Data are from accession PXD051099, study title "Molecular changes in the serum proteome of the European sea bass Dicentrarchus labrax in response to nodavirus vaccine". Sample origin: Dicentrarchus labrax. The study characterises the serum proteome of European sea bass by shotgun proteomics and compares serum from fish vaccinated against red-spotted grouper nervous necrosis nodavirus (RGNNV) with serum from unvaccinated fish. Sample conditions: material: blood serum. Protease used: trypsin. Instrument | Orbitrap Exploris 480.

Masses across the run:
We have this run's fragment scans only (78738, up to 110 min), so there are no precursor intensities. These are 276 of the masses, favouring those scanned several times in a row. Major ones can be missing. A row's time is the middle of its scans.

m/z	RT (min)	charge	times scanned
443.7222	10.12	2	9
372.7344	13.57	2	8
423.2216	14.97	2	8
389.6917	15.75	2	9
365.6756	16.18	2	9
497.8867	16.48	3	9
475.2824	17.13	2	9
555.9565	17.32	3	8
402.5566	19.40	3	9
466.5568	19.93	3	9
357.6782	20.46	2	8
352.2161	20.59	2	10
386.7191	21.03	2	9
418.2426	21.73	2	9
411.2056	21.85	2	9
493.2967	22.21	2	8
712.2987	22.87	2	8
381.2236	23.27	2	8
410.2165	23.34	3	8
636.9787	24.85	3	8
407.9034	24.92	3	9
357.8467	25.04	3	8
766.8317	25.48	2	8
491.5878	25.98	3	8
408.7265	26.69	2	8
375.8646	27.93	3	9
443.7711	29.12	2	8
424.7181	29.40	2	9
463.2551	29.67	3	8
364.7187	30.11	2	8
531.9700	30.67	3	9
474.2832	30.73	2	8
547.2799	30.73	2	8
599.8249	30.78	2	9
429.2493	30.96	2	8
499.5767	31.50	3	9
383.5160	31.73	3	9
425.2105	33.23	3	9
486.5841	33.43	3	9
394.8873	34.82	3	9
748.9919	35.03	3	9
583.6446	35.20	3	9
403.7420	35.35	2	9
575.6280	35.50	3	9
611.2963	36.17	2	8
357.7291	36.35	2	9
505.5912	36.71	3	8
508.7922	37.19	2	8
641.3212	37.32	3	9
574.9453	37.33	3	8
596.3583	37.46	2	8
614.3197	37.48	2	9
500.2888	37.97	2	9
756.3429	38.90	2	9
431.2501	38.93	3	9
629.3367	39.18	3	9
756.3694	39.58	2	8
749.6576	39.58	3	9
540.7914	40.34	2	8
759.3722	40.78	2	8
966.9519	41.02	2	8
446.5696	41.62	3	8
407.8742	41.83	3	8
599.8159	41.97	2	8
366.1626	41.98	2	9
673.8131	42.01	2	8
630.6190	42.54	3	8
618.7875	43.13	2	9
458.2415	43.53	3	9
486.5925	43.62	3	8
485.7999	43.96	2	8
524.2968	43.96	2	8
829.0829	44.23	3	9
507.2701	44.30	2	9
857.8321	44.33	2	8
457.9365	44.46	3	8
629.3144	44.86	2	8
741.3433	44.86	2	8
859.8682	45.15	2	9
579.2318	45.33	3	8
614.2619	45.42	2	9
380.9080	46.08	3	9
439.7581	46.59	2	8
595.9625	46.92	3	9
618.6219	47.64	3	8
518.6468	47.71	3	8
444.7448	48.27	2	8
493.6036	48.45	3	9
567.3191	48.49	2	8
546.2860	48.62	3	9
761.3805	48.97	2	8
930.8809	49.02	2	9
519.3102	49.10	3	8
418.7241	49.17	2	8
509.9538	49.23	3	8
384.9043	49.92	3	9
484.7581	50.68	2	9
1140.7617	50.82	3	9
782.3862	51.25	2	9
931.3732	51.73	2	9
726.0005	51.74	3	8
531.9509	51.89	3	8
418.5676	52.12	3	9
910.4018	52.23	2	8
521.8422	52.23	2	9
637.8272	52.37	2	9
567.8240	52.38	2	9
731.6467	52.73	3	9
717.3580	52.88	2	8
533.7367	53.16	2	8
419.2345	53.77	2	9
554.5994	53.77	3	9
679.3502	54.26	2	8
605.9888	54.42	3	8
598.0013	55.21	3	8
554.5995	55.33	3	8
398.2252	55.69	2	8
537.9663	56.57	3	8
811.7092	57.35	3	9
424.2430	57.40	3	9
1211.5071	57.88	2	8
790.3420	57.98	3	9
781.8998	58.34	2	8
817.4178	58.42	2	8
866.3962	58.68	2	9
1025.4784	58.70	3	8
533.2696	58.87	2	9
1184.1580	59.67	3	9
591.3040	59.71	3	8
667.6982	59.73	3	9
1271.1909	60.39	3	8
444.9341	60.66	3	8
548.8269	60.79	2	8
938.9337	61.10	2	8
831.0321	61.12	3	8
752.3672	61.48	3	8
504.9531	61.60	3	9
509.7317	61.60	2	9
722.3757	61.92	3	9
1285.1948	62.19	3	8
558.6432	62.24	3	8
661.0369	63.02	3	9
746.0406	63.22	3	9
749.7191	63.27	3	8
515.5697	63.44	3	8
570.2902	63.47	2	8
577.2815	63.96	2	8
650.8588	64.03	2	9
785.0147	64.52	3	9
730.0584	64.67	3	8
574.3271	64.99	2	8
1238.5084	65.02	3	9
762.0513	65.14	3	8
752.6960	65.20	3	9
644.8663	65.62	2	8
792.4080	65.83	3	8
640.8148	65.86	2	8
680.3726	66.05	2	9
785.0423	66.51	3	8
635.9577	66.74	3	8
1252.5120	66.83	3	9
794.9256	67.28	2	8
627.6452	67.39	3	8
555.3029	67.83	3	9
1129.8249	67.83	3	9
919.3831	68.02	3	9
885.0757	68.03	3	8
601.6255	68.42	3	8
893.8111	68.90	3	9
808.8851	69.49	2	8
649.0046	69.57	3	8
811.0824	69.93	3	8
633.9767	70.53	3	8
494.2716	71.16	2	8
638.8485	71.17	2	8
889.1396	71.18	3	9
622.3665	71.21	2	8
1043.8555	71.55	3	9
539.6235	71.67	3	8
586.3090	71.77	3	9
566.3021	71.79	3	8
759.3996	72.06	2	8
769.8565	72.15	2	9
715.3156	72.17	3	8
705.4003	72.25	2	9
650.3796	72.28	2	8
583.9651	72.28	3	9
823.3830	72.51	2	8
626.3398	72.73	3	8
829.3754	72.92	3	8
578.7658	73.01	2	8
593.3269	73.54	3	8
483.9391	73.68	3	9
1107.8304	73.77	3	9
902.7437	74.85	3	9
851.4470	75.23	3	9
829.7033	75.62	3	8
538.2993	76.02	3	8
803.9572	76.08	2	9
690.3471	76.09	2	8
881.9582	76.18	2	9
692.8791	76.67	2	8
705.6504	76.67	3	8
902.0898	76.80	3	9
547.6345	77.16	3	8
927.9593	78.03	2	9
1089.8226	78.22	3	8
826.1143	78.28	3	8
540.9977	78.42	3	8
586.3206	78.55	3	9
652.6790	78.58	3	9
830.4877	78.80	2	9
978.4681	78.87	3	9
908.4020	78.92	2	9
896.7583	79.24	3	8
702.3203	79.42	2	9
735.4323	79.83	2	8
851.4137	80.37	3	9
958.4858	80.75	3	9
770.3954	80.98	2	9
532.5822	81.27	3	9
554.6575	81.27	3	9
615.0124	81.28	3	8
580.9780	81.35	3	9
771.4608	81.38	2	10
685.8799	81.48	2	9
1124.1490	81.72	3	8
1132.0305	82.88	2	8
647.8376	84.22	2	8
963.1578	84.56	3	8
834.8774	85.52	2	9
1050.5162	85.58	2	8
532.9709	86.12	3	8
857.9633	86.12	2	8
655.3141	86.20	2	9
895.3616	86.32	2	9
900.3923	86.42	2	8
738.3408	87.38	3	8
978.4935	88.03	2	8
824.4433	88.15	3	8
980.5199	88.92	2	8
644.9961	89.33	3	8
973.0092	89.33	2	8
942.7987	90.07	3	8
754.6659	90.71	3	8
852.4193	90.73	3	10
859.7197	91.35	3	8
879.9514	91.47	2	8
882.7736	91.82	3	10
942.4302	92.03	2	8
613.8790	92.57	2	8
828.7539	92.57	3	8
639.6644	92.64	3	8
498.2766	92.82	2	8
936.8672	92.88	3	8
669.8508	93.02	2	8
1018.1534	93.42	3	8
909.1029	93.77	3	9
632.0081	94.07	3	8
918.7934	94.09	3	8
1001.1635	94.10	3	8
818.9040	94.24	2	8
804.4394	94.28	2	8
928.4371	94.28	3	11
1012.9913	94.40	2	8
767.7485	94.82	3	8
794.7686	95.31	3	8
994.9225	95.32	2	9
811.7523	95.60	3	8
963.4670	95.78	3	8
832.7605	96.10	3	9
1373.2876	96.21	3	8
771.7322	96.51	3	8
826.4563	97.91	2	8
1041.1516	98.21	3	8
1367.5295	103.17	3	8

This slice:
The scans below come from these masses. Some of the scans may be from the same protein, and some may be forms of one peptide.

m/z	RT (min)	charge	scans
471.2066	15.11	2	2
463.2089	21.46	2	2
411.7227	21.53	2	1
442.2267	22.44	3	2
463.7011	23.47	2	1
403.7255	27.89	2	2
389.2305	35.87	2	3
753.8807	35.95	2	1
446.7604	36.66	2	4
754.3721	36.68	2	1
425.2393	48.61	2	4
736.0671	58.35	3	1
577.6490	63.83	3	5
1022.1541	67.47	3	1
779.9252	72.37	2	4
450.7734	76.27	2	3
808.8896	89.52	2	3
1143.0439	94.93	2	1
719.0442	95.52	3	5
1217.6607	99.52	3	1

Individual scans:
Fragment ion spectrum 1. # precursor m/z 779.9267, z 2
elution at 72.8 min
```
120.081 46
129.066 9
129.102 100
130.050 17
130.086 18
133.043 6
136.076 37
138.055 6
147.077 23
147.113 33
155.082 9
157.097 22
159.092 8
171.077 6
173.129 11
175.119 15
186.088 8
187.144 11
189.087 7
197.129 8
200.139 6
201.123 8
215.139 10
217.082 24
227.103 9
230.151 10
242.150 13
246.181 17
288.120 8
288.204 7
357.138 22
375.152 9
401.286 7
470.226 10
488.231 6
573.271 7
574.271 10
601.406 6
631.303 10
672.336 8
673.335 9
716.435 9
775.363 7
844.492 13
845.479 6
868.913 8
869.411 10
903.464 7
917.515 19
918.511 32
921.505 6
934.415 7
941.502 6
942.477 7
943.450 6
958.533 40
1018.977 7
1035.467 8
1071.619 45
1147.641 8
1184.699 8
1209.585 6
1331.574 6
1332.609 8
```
Suggested sequence: TDASILNQDSIIIR, probability 0.99
Source protein: Vitellogenin domain-containing protein (pum2, A0A8C4GTF6)
Annotation: 1071.619 -> y9 | 958.533 -> y8 | 217.082 -> b2 | 357.138 -> b4-H2O | 175.119 -> y1 | 844.492 -> y7 | 470.226 -> b5-H2O | 716.435 -> y6 | 375.152 -> b4 | 288.120 -> b3 | 1184.699 -> y10 | 401.286 -> y3 | 189.087 -> a2 | 288.204 -> y2 | 601.406 -> y5 | 941.502 -> y8-NH3 | 488.231 -> b5

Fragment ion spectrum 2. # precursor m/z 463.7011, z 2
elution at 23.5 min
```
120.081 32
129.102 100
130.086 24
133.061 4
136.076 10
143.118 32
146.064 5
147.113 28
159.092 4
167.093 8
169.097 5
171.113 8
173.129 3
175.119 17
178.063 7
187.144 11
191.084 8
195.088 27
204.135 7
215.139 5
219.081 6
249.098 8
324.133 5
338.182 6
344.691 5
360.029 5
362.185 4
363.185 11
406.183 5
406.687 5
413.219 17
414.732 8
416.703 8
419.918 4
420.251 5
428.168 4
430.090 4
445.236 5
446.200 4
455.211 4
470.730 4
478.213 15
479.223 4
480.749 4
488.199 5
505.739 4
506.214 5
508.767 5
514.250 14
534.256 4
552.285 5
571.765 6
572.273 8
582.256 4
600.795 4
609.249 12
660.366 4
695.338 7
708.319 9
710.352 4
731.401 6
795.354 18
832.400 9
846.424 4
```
Suggested sequence: MSVMN(deam)SEK, probability 0.99
Source protein: Vitellogenin domain-containing protein (pum2, A0A8C4GTF6)
Annotation: 129.102 -> y1-H2O | 147.113 -> y1 | 130.086 -> y1-NH3 | 795.354 -> y7 | 478.213 -> y4 | 609.249 -> y5 | 363.185 -> y3 | 708.319 -> y6 | 191.084 -> a2 | 219.081 -> b2

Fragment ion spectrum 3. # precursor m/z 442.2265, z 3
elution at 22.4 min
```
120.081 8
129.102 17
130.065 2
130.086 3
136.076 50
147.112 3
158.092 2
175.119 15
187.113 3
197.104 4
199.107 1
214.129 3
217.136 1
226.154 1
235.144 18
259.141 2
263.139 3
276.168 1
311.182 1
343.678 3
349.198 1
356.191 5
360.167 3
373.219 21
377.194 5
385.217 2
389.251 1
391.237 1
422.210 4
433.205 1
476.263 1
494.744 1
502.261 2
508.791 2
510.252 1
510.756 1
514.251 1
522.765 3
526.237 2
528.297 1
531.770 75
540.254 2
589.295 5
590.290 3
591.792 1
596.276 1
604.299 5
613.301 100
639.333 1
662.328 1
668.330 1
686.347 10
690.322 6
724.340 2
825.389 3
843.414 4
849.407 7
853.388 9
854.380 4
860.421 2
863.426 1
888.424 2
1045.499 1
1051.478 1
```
Suggested sequence: VYGRYPSEPTR, probability 0.99
Source protein: Vitellogenin domain-containing protein (pum2, A0A8C4GTF6)
Annotation: 613.301 -> y10 2+ | 531.770 -> y9 2+ | 136.076 -> Imm-Y | 373.219 -> y3 | 235.144 -> a2 | 175.119 -> y1 | 686.347 -> y6 | 849.407 -> y7 | 377.194 -> internal-YGR | 604.299 -> y10-H2O 2+ | 589.295 -> y5 | 356.191 -> y3-NH3 | 187.113 -> y3 2+ | 263.139 -> b2 | 343.678 -> y6 2+ | 522.765 -> y9-H2O 2+ | 214.129 -> internal-GR | 502.261 -> y4 | 259.141 -> y2-NH3 | 158.092 -> y1-NH3 | 540.254 -> internal-YGRY | 494.744 -> y8-NH3 2+ | 199.107 -> internal-PT | 668.330 -> y6-H2O | 276.168 -> y2 | 476.263 -> b4 | 1045.499 -> y9-NH3

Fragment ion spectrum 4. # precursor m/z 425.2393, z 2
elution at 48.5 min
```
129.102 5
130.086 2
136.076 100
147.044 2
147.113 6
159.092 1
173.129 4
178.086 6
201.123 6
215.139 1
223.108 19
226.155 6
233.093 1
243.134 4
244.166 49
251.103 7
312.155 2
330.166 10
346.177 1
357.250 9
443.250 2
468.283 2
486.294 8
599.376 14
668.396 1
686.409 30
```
Suggested sequence: YSIELPK, probability 0.99
Source protein: Vitellogenin domain-containing protein (pum2, A0A8C4GTF6)
Annotation: 136.076 -> Imm-Y | 244.166 -> y2 | 686.409 -> y6 | 223.108 -> a2 | 599.376 -> y5 | 330.166 -> internal-SIE | 357.250 -> y3 | 486.294 -> y4 | 251.103 -> b2 | 147.113 -> y1 | 226.155 -> y2-H2O | 201.123 -> internal-SI | 129.102 -> y1-H2O | 173.129 -> internal-SI-CO | 243.134 -> internal-IE | 468.283 -> y4-H2O | 443.250 -> internal-SIEL | 130.086 -> y1-NH3 | 312.155 -> internal-SIE-H2O | 346.177 -> b3-H2O | 668.396 -> y6-H2O | 233.093 -> b2-H2O | 215.139 -> internal-IE-CO

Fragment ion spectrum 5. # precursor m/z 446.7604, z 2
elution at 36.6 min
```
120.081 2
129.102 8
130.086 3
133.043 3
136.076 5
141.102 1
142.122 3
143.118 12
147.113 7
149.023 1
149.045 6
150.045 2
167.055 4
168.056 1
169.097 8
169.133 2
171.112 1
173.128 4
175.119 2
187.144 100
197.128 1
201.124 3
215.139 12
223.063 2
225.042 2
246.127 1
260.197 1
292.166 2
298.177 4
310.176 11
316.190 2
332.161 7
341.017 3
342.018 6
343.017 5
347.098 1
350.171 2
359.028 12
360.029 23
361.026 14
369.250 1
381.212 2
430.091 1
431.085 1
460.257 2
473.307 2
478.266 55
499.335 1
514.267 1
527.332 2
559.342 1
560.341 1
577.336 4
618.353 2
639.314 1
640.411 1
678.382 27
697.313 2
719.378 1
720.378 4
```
Suggested sequence: TITVPAYK, probability 0.99
Source protein: Vitellogenin domain-containing protein (pum2, A0A8C4GTF6)
Annotation: 187.144 -> a2 | 478.266 -> y4 | 678.382 -> y6 | 215.139 -> b2 | 310.176 -> y2 | 129.102 -> y1-H2O | 169.097 -> internal-PA | 332.161 -> internal-PAY | 147.113 -> y1 | 136.076 -> Imm-Y | 173.128 -> internal-TV-CO | 577.336 -> y5 | 298.177 -> b3-H2O | 130.086 -> y1-NH3 | 201.124 -> internal-TV | 381.212 -> y3 | 292.166 -> y2-H2O | 316.190 -> b3 | 460.257 -> y4-H2O | 141.102 -> internal-PA-CO | 197.128 -> b2-H2O

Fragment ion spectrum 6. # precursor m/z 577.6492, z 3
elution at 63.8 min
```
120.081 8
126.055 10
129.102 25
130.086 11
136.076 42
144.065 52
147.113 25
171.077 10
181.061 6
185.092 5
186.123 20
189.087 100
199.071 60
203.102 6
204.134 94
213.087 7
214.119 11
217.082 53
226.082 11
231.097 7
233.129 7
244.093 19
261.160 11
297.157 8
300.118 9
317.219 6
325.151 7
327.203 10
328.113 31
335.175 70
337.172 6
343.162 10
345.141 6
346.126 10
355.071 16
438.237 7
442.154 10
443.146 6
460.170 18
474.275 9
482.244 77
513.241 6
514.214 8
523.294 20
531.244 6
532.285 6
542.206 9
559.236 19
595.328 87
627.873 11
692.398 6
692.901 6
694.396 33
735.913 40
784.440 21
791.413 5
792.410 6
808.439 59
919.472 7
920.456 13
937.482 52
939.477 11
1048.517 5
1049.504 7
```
Suggested sequence: YPSEPTRDIEILGLK, probability 0.85; or none of these, probability 0.15
Source protein: Vitellogenin domain-containing protein (pum2, A0A8C4GTF6)
Annotation: 136.076 -> Imm-Y | 735.913 -> y13 2+ | 129.102 -> y1-H2O | 147.113 -> y1 | 784.440 -> y14 2+ | 523.294 -> y14 3+ | 627.873 -> y11 2+ | 130.086 -> y1-NH3 | 233.129 -> a2 | 692.901 -> y12 2+ isotope | 317.219 -> y3 | 692.398 -> y12 2+
Probable second peptide in the scan: DTENVLFMGK (2+, m/z 577.28): 204.134 -> y2 | 217.082 -> b2 | 335.175 -> y3 | 346.126 -> b3 | 460.170 -> b4 | 482.244 -> y4 | 559.236 -> b5 | 595.328 -> y5 | 694.396 -> y6 | 808.439 -> y7 | 937.482 -> y8

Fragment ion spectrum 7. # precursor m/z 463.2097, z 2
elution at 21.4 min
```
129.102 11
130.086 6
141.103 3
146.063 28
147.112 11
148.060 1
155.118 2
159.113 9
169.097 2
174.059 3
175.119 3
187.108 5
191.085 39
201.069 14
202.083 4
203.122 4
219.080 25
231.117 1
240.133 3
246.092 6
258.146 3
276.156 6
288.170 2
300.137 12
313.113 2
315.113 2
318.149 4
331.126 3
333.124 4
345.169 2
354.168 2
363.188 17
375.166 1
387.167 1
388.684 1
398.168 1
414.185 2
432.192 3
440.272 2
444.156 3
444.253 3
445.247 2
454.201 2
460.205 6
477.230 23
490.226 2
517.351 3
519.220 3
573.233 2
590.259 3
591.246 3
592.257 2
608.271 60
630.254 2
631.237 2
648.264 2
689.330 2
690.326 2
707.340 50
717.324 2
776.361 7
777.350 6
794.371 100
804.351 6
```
Relative to scan 2, the neutral mass is about 0.98 Da lighter. Shared peaks include scan 2's b2, y1 and y3. Shifted by that mass: scan 2's y4 to 477.230, y5 to 608.271, y6 to 707.340, y7 to 794.371.
Suggested sequence: MSVMNSEK, probability 0.99
Source protein: Vitellogenin domain-containing protein (pum2, A0A8C4GTF6)
Annotation: 794.371 -> y7 | 608.271 -> y5 | 707.340 -> y6 | 191.085 -> a2 | 219.080 -> b2 | 477.230 -> y4 | 363.188 -> y3 | 201.069 -> b2-H2O | 300.137 -> b3-H2O | 129.102 -> y1-H2O | 147.112 -> y1 | 159.113 -> internal-SV-CO | 776.361 -> y7-H2O | 460.205 -> y4-NH3 | 777.350 -> y7-NH3 | 130.086 -> y1-NH3 | 246.092 -> internal-MN | 276.156 -> y2 | 187.108 -> internal-SV | 202.083 -> internal-NS | 318.149 -> b3 | 203.122 -> internal-VM-CO | 333.124 -> internal-MNS | 258.146 -> y2-H2O | 591.246 -> y5-NH3 | 432.192 -> internal-SVMN | 590.259 -> y5-H2O | 331.126 -> internal-NSE | 313.113 -> internal-NSE-H2O | 315.113 -> internal-MNS-H2O | 454.201 -> parent-H2O 2+ | 169.097 -> internal-SV-H2O | 345.169 -> y6-H2O 2+ | 689.330 -> y6-H2O | 231.117 -> internal-VM | 388.684 -> y7-H2O 2+

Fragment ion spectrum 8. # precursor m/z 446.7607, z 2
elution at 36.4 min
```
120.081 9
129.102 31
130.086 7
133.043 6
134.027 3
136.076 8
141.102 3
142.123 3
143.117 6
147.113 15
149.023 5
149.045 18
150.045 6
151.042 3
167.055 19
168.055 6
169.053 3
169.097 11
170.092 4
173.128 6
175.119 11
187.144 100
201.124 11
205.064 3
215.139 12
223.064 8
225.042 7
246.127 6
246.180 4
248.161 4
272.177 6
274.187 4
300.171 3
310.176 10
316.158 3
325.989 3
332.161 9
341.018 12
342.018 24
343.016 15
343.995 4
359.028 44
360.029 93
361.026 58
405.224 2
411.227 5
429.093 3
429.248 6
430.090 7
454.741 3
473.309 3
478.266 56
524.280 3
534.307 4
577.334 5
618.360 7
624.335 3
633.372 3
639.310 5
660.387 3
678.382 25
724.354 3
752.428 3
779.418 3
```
Same precursor as scan 5 and at about the same time. Shared peaks include that scan's b2, y1, y2, y4, y5 and y6.
Suggested sequence: TITVPAYK, probability 0.98
Source protein: Vitellogenin domain-containing protein (pum2, A0A8C4GTF6)
Annotation: 187.144 -> a2 | 478.266 -> y4 | 129.102 -> y1-H2O | 678.382 -> y6 | 147.113 -> y1 | 215.139 -> b2 | 310.176 -> y2 | 332.161 -> internal-PAY | 136.076 -> Imm-Y | 130.086 -> y1-NH3 | 577.334 -> y5

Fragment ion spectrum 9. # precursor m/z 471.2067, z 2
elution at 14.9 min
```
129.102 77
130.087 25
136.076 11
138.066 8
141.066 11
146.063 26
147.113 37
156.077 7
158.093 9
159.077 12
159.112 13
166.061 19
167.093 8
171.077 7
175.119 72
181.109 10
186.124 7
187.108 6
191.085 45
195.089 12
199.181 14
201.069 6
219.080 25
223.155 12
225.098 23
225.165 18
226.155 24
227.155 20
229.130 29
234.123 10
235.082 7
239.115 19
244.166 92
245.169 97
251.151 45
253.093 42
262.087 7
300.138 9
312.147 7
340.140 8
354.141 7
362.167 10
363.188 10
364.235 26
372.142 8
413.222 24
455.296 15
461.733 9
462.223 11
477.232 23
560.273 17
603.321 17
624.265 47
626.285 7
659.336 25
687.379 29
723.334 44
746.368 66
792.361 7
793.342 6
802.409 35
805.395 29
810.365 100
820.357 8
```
Against scan 7, the neutral mass is about 15.99 Da heavier. Shared peaks include scan 7's b2, y1, y3 and y4. Shifted by that mass: that scan's y5 to 624.265, y6 to 723.334, y7 to 810.365.
Suggested sequence: MSVM(ox)NSEK, probability 0.99
Source protein: Vitellogenin domain-containing protein (pum2, A0A8C4GTF6)
Annotation: 810.365 -> y7 | 129.102 -> y1-H2O | 746.368 -> y7-CH4SO | 624.265 -> y5 | 191.085 -> a2 | 723.334 -> y6 | 147.113 -> y1 | 659.336 -> y6-CH4SO | 219.080 -> b2 | 130.087 -> y1-NH3 | 477.232 -> y4 | 362.167 -> y6 2+ | 363.188 -> y3 | 300.138 -> b3-H2O | 792.361 -> y7-H2O | 201.069 -> b2-H2O | 793.342 -> y7-NH3

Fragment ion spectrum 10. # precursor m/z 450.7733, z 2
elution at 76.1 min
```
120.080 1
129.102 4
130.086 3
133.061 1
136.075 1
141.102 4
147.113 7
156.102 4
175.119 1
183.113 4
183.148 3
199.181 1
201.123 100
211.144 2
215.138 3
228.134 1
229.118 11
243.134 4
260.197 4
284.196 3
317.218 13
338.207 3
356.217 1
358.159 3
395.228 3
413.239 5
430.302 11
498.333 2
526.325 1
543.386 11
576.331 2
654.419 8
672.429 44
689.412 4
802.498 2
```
Suggested sequence: DIEILGLK, probability 0.99
Source protein: Vitellogenin domain-containing protein (pum2, A0A8C4GTF6)
Annotation: 201.123 -> a2 | 672.429 -> y6 | 317.218 -> y3 | 430.302 -> y4 | 543.386 -> y5 | 229.118 -> b2 | 654.419 -> y6-H2O | 147.113 -> y1 | 413.239 -> internal-EILG | 129.102 -> y1-H2O | 243.134 -> internal-IE | 260.197 -> y2 | 358.159 -> b3 | 215.138 -> internal-IE-CO | 284.196 -> internal-ILG | 130.086 -> y1-NH3 | 338.207 -> internal-IEI-H2O | 356.217 -> internal-IEI

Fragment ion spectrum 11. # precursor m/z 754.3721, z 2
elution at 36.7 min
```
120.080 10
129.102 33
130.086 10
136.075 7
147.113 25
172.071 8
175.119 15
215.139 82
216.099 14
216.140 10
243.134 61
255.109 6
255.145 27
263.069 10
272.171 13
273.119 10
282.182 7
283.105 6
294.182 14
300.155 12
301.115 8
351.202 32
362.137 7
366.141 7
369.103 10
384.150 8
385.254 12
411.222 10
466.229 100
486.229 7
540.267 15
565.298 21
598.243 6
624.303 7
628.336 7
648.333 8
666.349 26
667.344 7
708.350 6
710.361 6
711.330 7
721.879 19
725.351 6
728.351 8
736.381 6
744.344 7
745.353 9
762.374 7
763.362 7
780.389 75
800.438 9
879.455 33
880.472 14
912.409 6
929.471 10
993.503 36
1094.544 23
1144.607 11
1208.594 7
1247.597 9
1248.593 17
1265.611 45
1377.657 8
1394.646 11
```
Suggested sequence: IEGNTNVNTVN(deam)GFK, probability 0.99
Source protein: Vitellogenin domain-containing protein (pum2, A0A8C4GTF6)
Annotation: 466.229 -> y4 | 215.139 -> a2 | 780.389 -> y7 | 243.134 -> b2 | 1265.611 -> y12 | 993.503 -> y9 | 879.455 -> y8 | 129.102 -> y1-H2O | 351.202 -> y3 | 666.349 -> y6 | 147.113 -> y1 | 1094.544 -> y10 | 565.298 -> y5 | 1248.593 -> y12-NH3 | 216.099 -> internal-NT | 294.182 -> y2 | 300.155 -> b3 | 1394.646 -> y13 | 130.086 -> y1-NH3 | 120.080 -> Imm-F | 273.119 -> internal-GNT | 216.140 -> a2 isotope | 1247.597 -> y12-H2O | 648.333 -> y6-H2O | 301.115 -> internal-EGN | 172.071 -> internal-GN | 728.351 -> b7 | 1208.594 -> y11 | 762.374 -> y7-H2O | 763.362 -> y7-NH3 | 624.303 -> y12-H2O 2+ | 711.330 -> b7-NH3 | 255.109 -> internal-GNT-H2O | 283.105 -> internal-EGN-H2O

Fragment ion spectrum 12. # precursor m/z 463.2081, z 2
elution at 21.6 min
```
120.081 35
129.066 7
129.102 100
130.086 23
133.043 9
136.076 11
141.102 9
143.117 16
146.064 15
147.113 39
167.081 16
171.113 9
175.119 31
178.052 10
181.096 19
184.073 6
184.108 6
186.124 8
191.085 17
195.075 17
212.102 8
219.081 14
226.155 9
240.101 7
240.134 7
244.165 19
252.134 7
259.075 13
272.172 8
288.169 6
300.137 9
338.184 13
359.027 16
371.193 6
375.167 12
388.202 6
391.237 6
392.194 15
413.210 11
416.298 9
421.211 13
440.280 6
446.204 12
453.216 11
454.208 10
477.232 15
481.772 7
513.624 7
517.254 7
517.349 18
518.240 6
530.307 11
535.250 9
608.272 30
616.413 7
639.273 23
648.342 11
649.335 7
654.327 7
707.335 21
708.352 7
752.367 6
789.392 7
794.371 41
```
Same precursor as scan 7 and at about the same time. Recurring here: that scan's b2, y1, y4, y5, y6 and y7.
Suggested sequence: MSVMNSEK, probability 0.99
Source protein: Vitellogenin domain-containing protein (pum2, A0A8C4GTF6)
Annotation: 129.102 -> y1-H2O | 794.371 -> y7 | 147.113 -> y1 | 608.272 -> y5 | 130.086 -> y1-NH3 | 707.335 -> y6 | 191.085 -> a2 | 477.232 -> y4 | 219.081 -> b2 | 454.208 -> parent-H2O 2+ | 300.137 -> b3-H2O

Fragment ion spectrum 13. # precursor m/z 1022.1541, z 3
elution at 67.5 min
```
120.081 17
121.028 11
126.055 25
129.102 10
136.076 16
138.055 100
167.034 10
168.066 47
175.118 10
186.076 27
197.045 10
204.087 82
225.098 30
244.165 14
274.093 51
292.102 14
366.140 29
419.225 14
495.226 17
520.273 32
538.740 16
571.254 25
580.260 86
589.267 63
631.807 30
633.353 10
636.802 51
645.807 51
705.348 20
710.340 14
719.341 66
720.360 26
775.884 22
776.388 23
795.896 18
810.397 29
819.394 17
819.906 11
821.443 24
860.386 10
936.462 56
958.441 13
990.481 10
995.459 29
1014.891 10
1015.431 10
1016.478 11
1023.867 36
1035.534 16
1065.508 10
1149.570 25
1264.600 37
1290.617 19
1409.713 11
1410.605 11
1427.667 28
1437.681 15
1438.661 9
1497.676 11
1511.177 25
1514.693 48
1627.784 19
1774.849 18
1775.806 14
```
Suggested sequence: HSVLEGNHDSTIFLSYDNVDTSITNSAK, probability 0.99
Source protein: Vitellogenin domain-containing protein (pum2, A0A8C4GTF6)
Annotation: 580.260 -> b11-H2O 2+ | 719.341 -> b13 2+ | 589.267 -> b11 2+ | 936.462 -> y9 | 645.807 -> b12 2+ | 636.802 -> b12-H2O 2+ | 1514.693 -> y14 | 1264.600 -> y12 | 520.273 -> y5 | 225.098 -> b2 | 810.397 -> b15-H2O 2+ | 1427.667 -> y13 | 1149.570 -> y11 | 821.443 -> y8 | 776.388 -> b14 2+ isotope | 775.884 -> b14 2+ | 1290.617 -> b12 | 1627.784 -> y15 | 1774.849 -> y16 | 495.226 -> b9 2+ | 819.394 -> b15 2+ | 120.081 -> Imm-F | 538.740 -> b10 2+ | 136.076 -> Imm-Y | 1035.534 -> y10 | 1437.681 -> b13 | 419.225 -> y4 | 710.340 -> b13-H2O 2+ | 958.441 -> b17 2+ | 1016.478 -> parent-NH3 3+ | 1497.676 -> y14-NH3 | 633.353 -> y6 | 129.102 -> y1-H2O

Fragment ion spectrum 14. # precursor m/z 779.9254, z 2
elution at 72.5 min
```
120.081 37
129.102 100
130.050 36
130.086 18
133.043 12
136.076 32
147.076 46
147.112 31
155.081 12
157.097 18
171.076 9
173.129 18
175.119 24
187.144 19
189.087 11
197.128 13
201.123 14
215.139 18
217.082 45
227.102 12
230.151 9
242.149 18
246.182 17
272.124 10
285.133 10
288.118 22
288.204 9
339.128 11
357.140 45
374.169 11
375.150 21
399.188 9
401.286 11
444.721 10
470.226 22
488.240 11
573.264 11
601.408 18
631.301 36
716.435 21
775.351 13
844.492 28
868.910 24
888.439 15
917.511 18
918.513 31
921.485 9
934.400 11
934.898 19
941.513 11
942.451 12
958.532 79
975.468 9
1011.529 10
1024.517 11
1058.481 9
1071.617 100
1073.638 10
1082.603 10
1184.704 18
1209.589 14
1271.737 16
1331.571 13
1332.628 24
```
Same precursor as scan 1 and at about the same time. Recurring here: scan 1's y2, y3, y5, y6, y7, y8, y9 and y10.
Suggested sequence: TDASILNQDSIIIR, probability 0.99
Source protein: Vitellogenin domain-containing protein (pum2, A0A8C4GTF6)
Annotation: 1071.617 -> y9 | 958.532 -> y8 | 217.082 -> b2 | 357.140 -> b4-H2O | 844.492 -> y7 | 175.119 -> y1 | 470.226 -> b5-H2O | 288.118 -> b3 | 375.150 -> b4 | 716.435 -> y6 | 601.408 -> y5 | 1184.704 -> y10 | 1271.737 -> y11 | 401.286 -> y3 | 488.240 -> b5 | 941.513 -> y8-NH3 | 189.087 -> a2 | 288.204 -> y2

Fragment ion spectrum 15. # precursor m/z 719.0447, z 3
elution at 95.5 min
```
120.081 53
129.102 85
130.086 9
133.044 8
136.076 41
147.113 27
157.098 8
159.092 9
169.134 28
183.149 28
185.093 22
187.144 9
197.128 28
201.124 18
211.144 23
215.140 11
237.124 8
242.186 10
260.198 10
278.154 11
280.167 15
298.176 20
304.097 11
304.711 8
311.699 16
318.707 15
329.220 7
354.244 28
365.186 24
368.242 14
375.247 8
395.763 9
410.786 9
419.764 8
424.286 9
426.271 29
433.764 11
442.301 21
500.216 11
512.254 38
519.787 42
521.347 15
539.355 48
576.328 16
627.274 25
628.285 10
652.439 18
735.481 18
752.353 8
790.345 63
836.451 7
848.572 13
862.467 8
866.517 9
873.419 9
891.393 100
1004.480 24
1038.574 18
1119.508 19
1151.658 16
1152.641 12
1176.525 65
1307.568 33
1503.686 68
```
Suggested sequence: IPSIKIPVMGDLTYDFSMK, probability 0.99
Source protein: Vitellogenin domain-containing protein (pum2, A0A8C4GTF6)
Annotation: 891.393 -> y7 | 129.102 -> y1-H2O | 1503.686 -> y13 | 1176.525 -> y10 | 790.345 -> y6 | 120.081 -> Imm-F | 539.355 -> b5 | 136.076 -> Imm-Y | 512.254 -> y4 | 1307.568 -> y11 | 426.271 -> internal-PSIK | 183.149 -> a2 | 197.128 -> internal-PV | 169.134 -> internal-PV-CO | 147.113 -> y1 | 365.186 -> y3 | 1004.480 -> y8 | 211.144 -> b2 | 185.093 -> internal-PS | 442.301 -> internal-SIKI | 298.176 -> b3 | 1119.508 -> y9 | 652.439 -> b6 | 201.124 -> internal-SI | 1151.658 -> b11 | 576.328 -> b11 2+ | 280.167 -> b3-H2O | 521.347 -> b5-H2O | 304.097 -> internal-MGD | 215.140 -> internal-LT | 278.154 -> y2 | 500.216 -> internal-PVMGD | 242.186 -> internal-IK | 187.144 -> internal-LT-CO | 130.086 -> y1-NH3 | 752.353 -> y13 2+ | 375.247 -> b7 2+ | 157.098 -> internal-PS-CO | 329.220 -> internal-SIK

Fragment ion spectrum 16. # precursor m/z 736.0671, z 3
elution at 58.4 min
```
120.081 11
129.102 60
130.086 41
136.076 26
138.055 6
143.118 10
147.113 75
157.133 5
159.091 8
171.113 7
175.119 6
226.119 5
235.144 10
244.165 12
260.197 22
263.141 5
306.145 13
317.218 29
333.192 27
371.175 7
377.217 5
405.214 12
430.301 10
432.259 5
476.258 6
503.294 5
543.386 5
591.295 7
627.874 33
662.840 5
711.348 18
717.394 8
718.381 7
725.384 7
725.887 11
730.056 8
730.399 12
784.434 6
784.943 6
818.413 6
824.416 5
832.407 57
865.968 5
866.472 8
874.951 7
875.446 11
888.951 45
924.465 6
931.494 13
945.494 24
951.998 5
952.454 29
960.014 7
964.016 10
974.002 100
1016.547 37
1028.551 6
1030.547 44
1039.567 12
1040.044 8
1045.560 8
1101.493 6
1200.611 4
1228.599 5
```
Against scan 6, this peptide measures about 475.25 Da heavier. Recurring here: that scan's y1, y3, y11 2+ and y14 2+.
Suggested sequence: VYGRYPSEPTRDIEILGLK, probability 0.99
Source protein: Vitellogenin domain-containing protein (pum2, A0A8C4GTF6)
Annotation: 974.002 -> b17 2+ | 147.113 -> y1 | 129.102 -> y1-H2O | 832.407 -> b14 2+ | 888.951 -> b15 2+ | 1030.547 -> b18 2+ | 130.086 -> y1-NH3 | 627.874 -> y11 2+ | 317.218 -> y3 | 952.454 -> b8 | 136.076 -> Imm-Y | 945.494 -> b16 2+ | 260.197 -> y2 | 711.348 -> b12 2+ | 730.399 -> parent-NH3 3+ | 430.301 -> y4 | 235.144 -> a2 | 964.016 -> y17-NH3 2+ | 143.118 -> internal-LG-CO | 730.056 -> parent-H2O 3+ | 1045.560 -> y18-NH3 2+ | 866.472 -> y15 2+ isotope | 171.113 -> internal-LG | 476.258 -> b4 | 784.434 -> y14 2+ | 543.386 -> y5 | 263.141 -> b2 | 865.968 -> y15 2+

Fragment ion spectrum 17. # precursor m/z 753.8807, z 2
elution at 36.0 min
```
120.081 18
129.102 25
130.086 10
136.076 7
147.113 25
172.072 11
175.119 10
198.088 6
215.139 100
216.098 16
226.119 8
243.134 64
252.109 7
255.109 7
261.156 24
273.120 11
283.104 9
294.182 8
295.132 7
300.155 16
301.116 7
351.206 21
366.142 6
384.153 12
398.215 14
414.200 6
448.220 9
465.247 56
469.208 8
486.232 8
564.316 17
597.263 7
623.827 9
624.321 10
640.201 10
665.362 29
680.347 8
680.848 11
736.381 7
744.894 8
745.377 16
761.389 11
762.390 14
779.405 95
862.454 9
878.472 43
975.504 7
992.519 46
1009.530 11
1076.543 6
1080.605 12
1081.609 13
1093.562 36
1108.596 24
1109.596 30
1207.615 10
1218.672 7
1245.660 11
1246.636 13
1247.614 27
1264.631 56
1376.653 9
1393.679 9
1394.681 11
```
Compared with scan 11, the neutral mass is about 0.98 Da lighter. Shared peaks include that scan's b2, b3, y1, y2 and y3. Moved by the same mass: that scan's y4 to 465.247, y5 to 564.316, y6 to 665.362, y7 to 779.405, y8 to 878.472.
Suggested sequence: IEGNTNVNTVNGFK, probability 0.99
Source protein: Vitellogenin domain-containing protein (pum2, A0A8C4GTF6)
Annotation: 215.139 -> a2 | 779.405 -> y7 | 243.134 -> b2 | 1264.631 -> y12 | 465.247 -> y4 | 992.519 -> y9 | 878.472 -> y8 | 1093.562 -> y10 | 665.362 -> y6 | 1247.614 -> y12-NH3 | 147.113 -> y1 | 129.102 -> y1-H2O | 351.206 -> y3 | 120.081 -> Imm-F | 564.316 -> y5 | 300.155 -> b3 | 745.377 -> parent-NH3 2+ | 216.098 -> internal-NT | 762.390 -> y7-NH3 | 1246.636 -> y12-H2O | 761.389 -> y7-H2O | 273.120 -> internal-GNT | 172.072 -> internal-GN | 1394.681 -> y13 isotope | 130.086 -> y1-NH3 | 1207.615 -> y11 | 1393.679 -> y13 | 283.104 -> internal-EGN-H2O | 1376.653 -> y13-NH3 | 448.220 -> y4-NH3 | 294.182 -> y2 | 975.504 -> y9-NH3 | 301.116 -> internal-EGN | 255.109 -> internal-GNT-H2O | 198.088 -> internal-NT-H2O | 1076.543 -> y10-NH3 | 414.200 -> b4

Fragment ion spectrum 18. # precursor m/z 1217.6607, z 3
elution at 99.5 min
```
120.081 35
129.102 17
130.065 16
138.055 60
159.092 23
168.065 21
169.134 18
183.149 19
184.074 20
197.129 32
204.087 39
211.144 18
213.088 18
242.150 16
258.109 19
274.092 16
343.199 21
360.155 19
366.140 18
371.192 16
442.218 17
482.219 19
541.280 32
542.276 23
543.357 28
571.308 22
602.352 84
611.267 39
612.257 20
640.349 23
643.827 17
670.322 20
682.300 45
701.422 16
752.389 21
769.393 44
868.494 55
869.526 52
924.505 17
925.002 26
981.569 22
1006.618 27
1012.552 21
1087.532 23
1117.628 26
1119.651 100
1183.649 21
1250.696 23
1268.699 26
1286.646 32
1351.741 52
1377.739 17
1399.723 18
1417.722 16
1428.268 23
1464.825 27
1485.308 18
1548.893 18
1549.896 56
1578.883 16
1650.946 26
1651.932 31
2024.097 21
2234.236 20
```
Suggested sequence: VPVMNVEVSTFTIPLPDFSLITMPALHVPSALSK, probability 0.90
Source protein: Vitellogenin domain-containing protein (pum2, A0A8C4GTF6)
Annotation: 1119.651 -> y11 | 602.352 -> y6 | 1351.741 -> y13 | 769.393 -> b7 | 120.081 -> Imm-F | 541.280 -> b5 | 1286.646 -> b12-H2O | 197.129 -> b2 | 1464.825 -> y14 | 1117.628 -> y21 2+ | 1250.696 -> y12 | 640.349 -> b6 | 1012.552 -> y19 2+ | 2024.097 -> y19 | 670.322 -> internal-PVMNVE | 2234.236 -> y21 | 360.155 -> internal-PDF | 169.134 -> a2 | 1399.723 -> b13-H2O | 129.102 -> y1-H2O | 701.422 -> y7

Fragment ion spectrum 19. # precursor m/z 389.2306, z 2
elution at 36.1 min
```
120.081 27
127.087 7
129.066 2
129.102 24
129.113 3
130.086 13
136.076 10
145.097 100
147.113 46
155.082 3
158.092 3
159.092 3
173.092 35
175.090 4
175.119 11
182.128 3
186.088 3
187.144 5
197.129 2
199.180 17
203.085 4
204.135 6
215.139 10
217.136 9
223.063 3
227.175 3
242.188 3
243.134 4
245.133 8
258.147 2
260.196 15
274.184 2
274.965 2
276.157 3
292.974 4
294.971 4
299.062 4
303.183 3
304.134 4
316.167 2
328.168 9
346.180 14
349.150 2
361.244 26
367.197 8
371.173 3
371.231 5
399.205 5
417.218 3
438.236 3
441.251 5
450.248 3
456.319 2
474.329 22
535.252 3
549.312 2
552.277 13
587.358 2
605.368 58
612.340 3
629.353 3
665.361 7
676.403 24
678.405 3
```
Suggested sequence: TAMITLK, probability 0.99
Source protein: Vitellogenin domain-containing protein (pum2, A0A8C4GTF6)
Annotation: 145.097 -> a2 | 605.368 -> y5 | 147.113 -> y1 | 173.092 -> b2 | 361.244 -> y3 | 129.102 -> y1-H2O | 676.403 -> y6 | 474.329 -> y4 | 260.196 -> y2 | 346.180 -> internal-MIT | 130.086 -> y1-NH3 | 215.139 -> internal-IT | 217.136 -> internal-MI-CO | 328.168 -> internal-MIT-H2O | 245.133 -> internal-MI | 187.144 -> internal-IT-CO | 399.205 -> b4-H2O | 203.085 -> internal-AM | 175.090 -> internal-AM-CO | 304.134 -> b3 | 417.218 -> b4 | 242.188 -> y2-H2O | 303.183 -> y5 2+ | 155.082 -> b2-H2O | 316.167 -> internal-AMI | 456.319 -> y4-H2O | 197.129 -> internal-IT-H2O | 587.358 -> y5-H2O

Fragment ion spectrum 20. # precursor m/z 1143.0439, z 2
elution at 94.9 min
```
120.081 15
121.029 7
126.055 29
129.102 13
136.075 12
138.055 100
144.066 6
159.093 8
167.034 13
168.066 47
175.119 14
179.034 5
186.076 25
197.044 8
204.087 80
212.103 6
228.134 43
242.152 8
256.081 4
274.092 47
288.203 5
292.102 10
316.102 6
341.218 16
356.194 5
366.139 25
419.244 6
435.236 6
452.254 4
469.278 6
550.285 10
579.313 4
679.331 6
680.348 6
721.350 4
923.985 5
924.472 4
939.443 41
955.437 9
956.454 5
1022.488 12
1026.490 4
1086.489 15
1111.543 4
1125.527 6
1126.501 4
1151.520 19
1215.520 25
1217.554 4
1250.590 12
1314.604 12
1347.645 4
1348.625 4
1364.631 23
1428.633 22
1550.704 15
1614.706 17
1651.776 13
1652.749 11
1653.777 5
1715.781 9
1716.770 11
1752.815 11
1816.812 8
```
Suggested sequence: LNLQTTWNVEM(ox)PYEMMLR, probability 0.99
Source protein: Vitellogenin domain-containing protein (pum2, A0A8C4GTF6)
Annotation: 228.134 -> b2 | 939.443 -> y7 | 1215.520 -> y9 | 1364.631 -> y11-CH4SO | 1428.633 -> y11 | 1151.520 -> y9-CH4SO | 1614.706 -> y12 | 341.218 -> b3 | 1086.489 -> y8 | 175.119 -> y1 | 1250.590 -> y10-CH4SO | 136.075 -> Imm-Y | 1022.488 -> y8-CH4SO | 1752.815 -> y14-CH4SO | 550.285 -> y4 | 159.093 -> Imm-W | 1816.812 -> y14 | 679.331 -> y5 | 419.244 -> y3 | 469.278 -> b4 | 356.194 -> internal-NLQ | 288.203 -> y2 | 452.254 -> b4-NH3

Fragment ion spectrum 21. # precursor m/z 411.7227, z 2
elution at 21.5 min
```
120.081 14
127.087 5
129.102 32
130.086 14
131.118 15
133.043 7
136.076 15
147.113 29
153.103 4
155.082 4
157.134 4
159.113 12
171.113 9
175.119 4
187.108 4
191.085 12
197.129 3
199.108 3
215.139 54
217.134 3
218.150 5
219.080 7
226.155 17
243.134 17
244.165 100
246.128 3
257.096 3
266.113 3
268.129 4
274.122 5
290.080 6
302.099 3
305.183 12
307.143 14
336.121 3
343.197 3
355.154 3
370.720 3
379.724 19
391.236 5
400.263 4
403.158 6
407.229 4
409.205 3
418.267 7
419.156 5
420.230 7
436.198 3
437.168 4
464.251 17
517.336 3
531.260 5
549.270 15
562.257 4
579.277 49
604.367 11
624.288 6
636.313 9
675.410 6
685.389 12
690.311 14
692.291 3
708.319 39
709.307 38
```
Suggested sequence: M(ox)ASVLSAK, probability 0.90
Source protein: Vitellogenin domain-containing protein (pum2, A0A8C4GTF6)
Annotation: 129.102 -> y1-H2O | 147.113 -> y1 | 379.724 -> parent-CH4SO 2+ | 130.086 -> y1-NH3 | 191.085 -> a2 | 305.183 -> y3 | 604.367 -> y6 | 219.080 -> b2 | 418.267 -> y4 | 675.410 -> y7 | 218.150 -> y2 | 155.082 -> b2-CH4SO | 517.336 -> y5

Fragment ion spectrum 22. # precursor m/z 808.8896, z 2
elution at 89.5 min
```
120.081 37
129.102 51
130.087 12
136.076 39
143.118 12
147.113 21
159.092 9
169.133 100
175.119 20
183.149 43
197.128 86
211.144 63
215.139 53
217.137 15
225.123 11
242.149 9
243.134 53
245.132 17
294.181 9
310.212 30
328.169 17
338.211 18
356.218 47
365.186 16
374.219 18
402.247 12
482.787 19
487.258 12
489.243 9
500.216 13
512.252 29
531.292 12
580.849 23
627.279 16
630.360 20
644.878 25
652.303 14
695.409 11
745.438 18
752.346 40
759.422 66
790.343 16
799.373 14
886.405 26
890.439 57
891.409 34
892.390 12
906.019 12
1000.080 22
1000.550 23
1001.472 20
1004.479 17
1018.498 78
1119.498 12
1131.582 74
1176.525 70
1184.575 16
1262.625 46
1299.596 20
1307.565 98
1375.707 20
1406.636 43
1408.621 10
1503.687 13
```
Compared with scan 15, the neutral mass is about 538.35 Da lighter. Recurring here: that scan's y4, y6, y8, y9, y10, y11, y13 and y13 2+.
Suggested sequence: IPVMGDLTYDFSMK, probability 0.99
Source protein: Vitellogenin domain-containing protein (pum2, A0A8C4GTF6)
Annotation: 1307.565 -> y11 | 1176.525 -> y10 | 211.144 -> b2 | 129.102 -> y1-H2O | 1406.636 -> y12 | 183.149 -> a2 | 752.346 -> y13 2+ | 136.076 -> Imm-Y | 120.081 -> Imm-F | 310.212 -> b3 | 512.252 -> y4 | 147.113 -> y1 | 1004.479 -> y8 | 328.169 -> internal-PVM | 365.186 -> y3 | 790.343 -> y6 | 627.279 -> y5 | 500.216 -> internal-PVMGD | 1503.687 -> y13 | 1119.498 -> y9 | 130.087 -> y1-NH3
Probable second peptide in the scan: EILMLQMEVENLR (2+, m/z 809.42): 175.119 -> y1 | 243.134 -> b2 | 356.218 -> b3 | 402.247 -> y3 | 487.258 -> b4 | 531.292 -> y4 | 630.360 -> y5 | 890.439 -> y7 | 1018.498 -> y8 | 1131.582 -> y9 | 1262.625 -> y10 | 1375.707 -> y11

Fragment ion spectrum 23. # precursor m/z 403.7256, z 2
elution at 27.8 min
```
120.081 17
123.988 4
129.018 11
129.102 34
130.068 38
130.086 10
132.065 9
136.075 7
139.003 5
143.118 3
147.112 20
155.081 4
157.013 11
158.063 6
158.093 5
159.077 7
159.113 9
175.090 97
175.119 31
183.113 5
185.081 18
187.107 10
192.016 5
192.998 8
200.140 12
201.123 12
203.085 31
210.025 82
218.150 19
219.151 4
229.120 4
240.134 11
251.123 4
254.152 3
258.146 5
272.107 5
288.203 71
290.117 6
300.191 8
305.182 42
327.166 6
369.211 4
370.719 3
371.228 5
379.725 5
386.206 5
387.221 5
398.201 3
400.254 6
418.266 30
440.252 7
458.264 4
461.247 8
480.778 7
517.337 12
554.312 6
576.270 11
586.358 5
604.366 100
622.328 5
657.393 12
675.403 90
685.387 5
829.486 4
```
Relative to scan 21, this peptide measures about 15.99 Da lighter. The peaks in common include that scan's y1, y2, y3, y4, y5, y6 and y7. Shifted by that mass: that scan's b2 to 203.085.
Suggested sequence: MASVLSAK, probability 0.99
Source protein: Vitellogenin domain-containing protein (pum2, A0A8C4GTF6)
Annotation: 604.366 -> y6 | 175.090 -> a2 | 675.403 -> y7 | 305.182 -> y3 | 129.102 -> y1-H2O | 203.085 -> b2 | 418.266 -> y4 | 147.112 -> y1 | 218.150 -> y2 | 517.337 -> y5 | 201.123 -> y2-NH3 | 657.393 -> y7-H2O | 200.140 -> y2-H2O | 240.134 -> internal-ASV-H2O | 130.086 -> y1-NH3 | 187.107 -> internal-SV | 159.113 -> internal-SV-CO | 300.191 -> internal-SVL | 159.077 -> internal-AS | 400.254 -> y4-H2O | 290.117 -> b3 | 258.146 -> internal-ASV | 371.228 -> internal-ASVL | 272.107 -> b3-H2O | 586.358 -> y6-H2O | 387.221 -> internal-SVLS

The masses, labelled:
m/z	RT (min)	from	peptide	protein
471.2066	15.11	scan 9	MSVM(ox)NSEK	pum2
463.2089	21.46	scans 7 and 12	MSVMNSEK	pum2
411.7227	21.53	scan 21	M(ox)ASVLSAK	pum2
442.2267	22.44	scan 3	VYGRYPSEPTR	pum2
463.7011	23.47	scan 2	MSVMN(deam)SEK	pum2
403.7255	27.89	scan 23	MASVLSAK	pum2
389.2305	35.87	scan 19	TAMITLK	pum2
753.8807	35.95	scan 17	IEGNTNVNTVNGFK	pum2
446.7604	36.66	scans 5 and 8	TITVPAYK	pum2
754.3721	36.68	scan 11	IEGNTNVNTVN(deam)GFK	pum2
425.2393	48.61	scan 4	YSIELPK	pum2
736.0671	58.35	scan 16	VYGRYPSEPTRDIEILGLK	pum2
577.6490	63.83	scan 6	YPSEPTRDIEILGLK	pum2
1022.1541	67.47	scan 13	HSVLEGNHDSTIFLSYDNVDTSITNSAK	pum2
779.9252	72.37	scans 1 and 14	TDASILNQDSIIIR	pum2
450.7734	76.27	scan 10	DIEILGLK	pum2
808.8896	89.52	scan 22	IPVMGDLTYDFSMK	pum2
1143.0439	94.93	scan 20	LNLQTTWNVEM(ox)PYEMMLR	pum2
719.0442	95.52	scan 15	IPSIKIPVMGDLTYDFSMK	pum2
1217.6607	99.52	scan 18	VPVMNVEVSTFTIPLPDFSLITMPALHVPSALSK	pum2

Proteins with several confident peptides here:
- Scans 1, 2, 3, 4, 5, 6, 7, 8, 9, 10, 11, 12, 13, 14, 15, 16, 17, 18, 19, 20, 21, 22 and 23: 16 peptides of Vitellogenin domain-containing protein (pum2, A0A8C4GTF6). These scans cover residues 2678-2726, 2737-2776, 2792-2841 and 2891-2935 of its 3268 residues.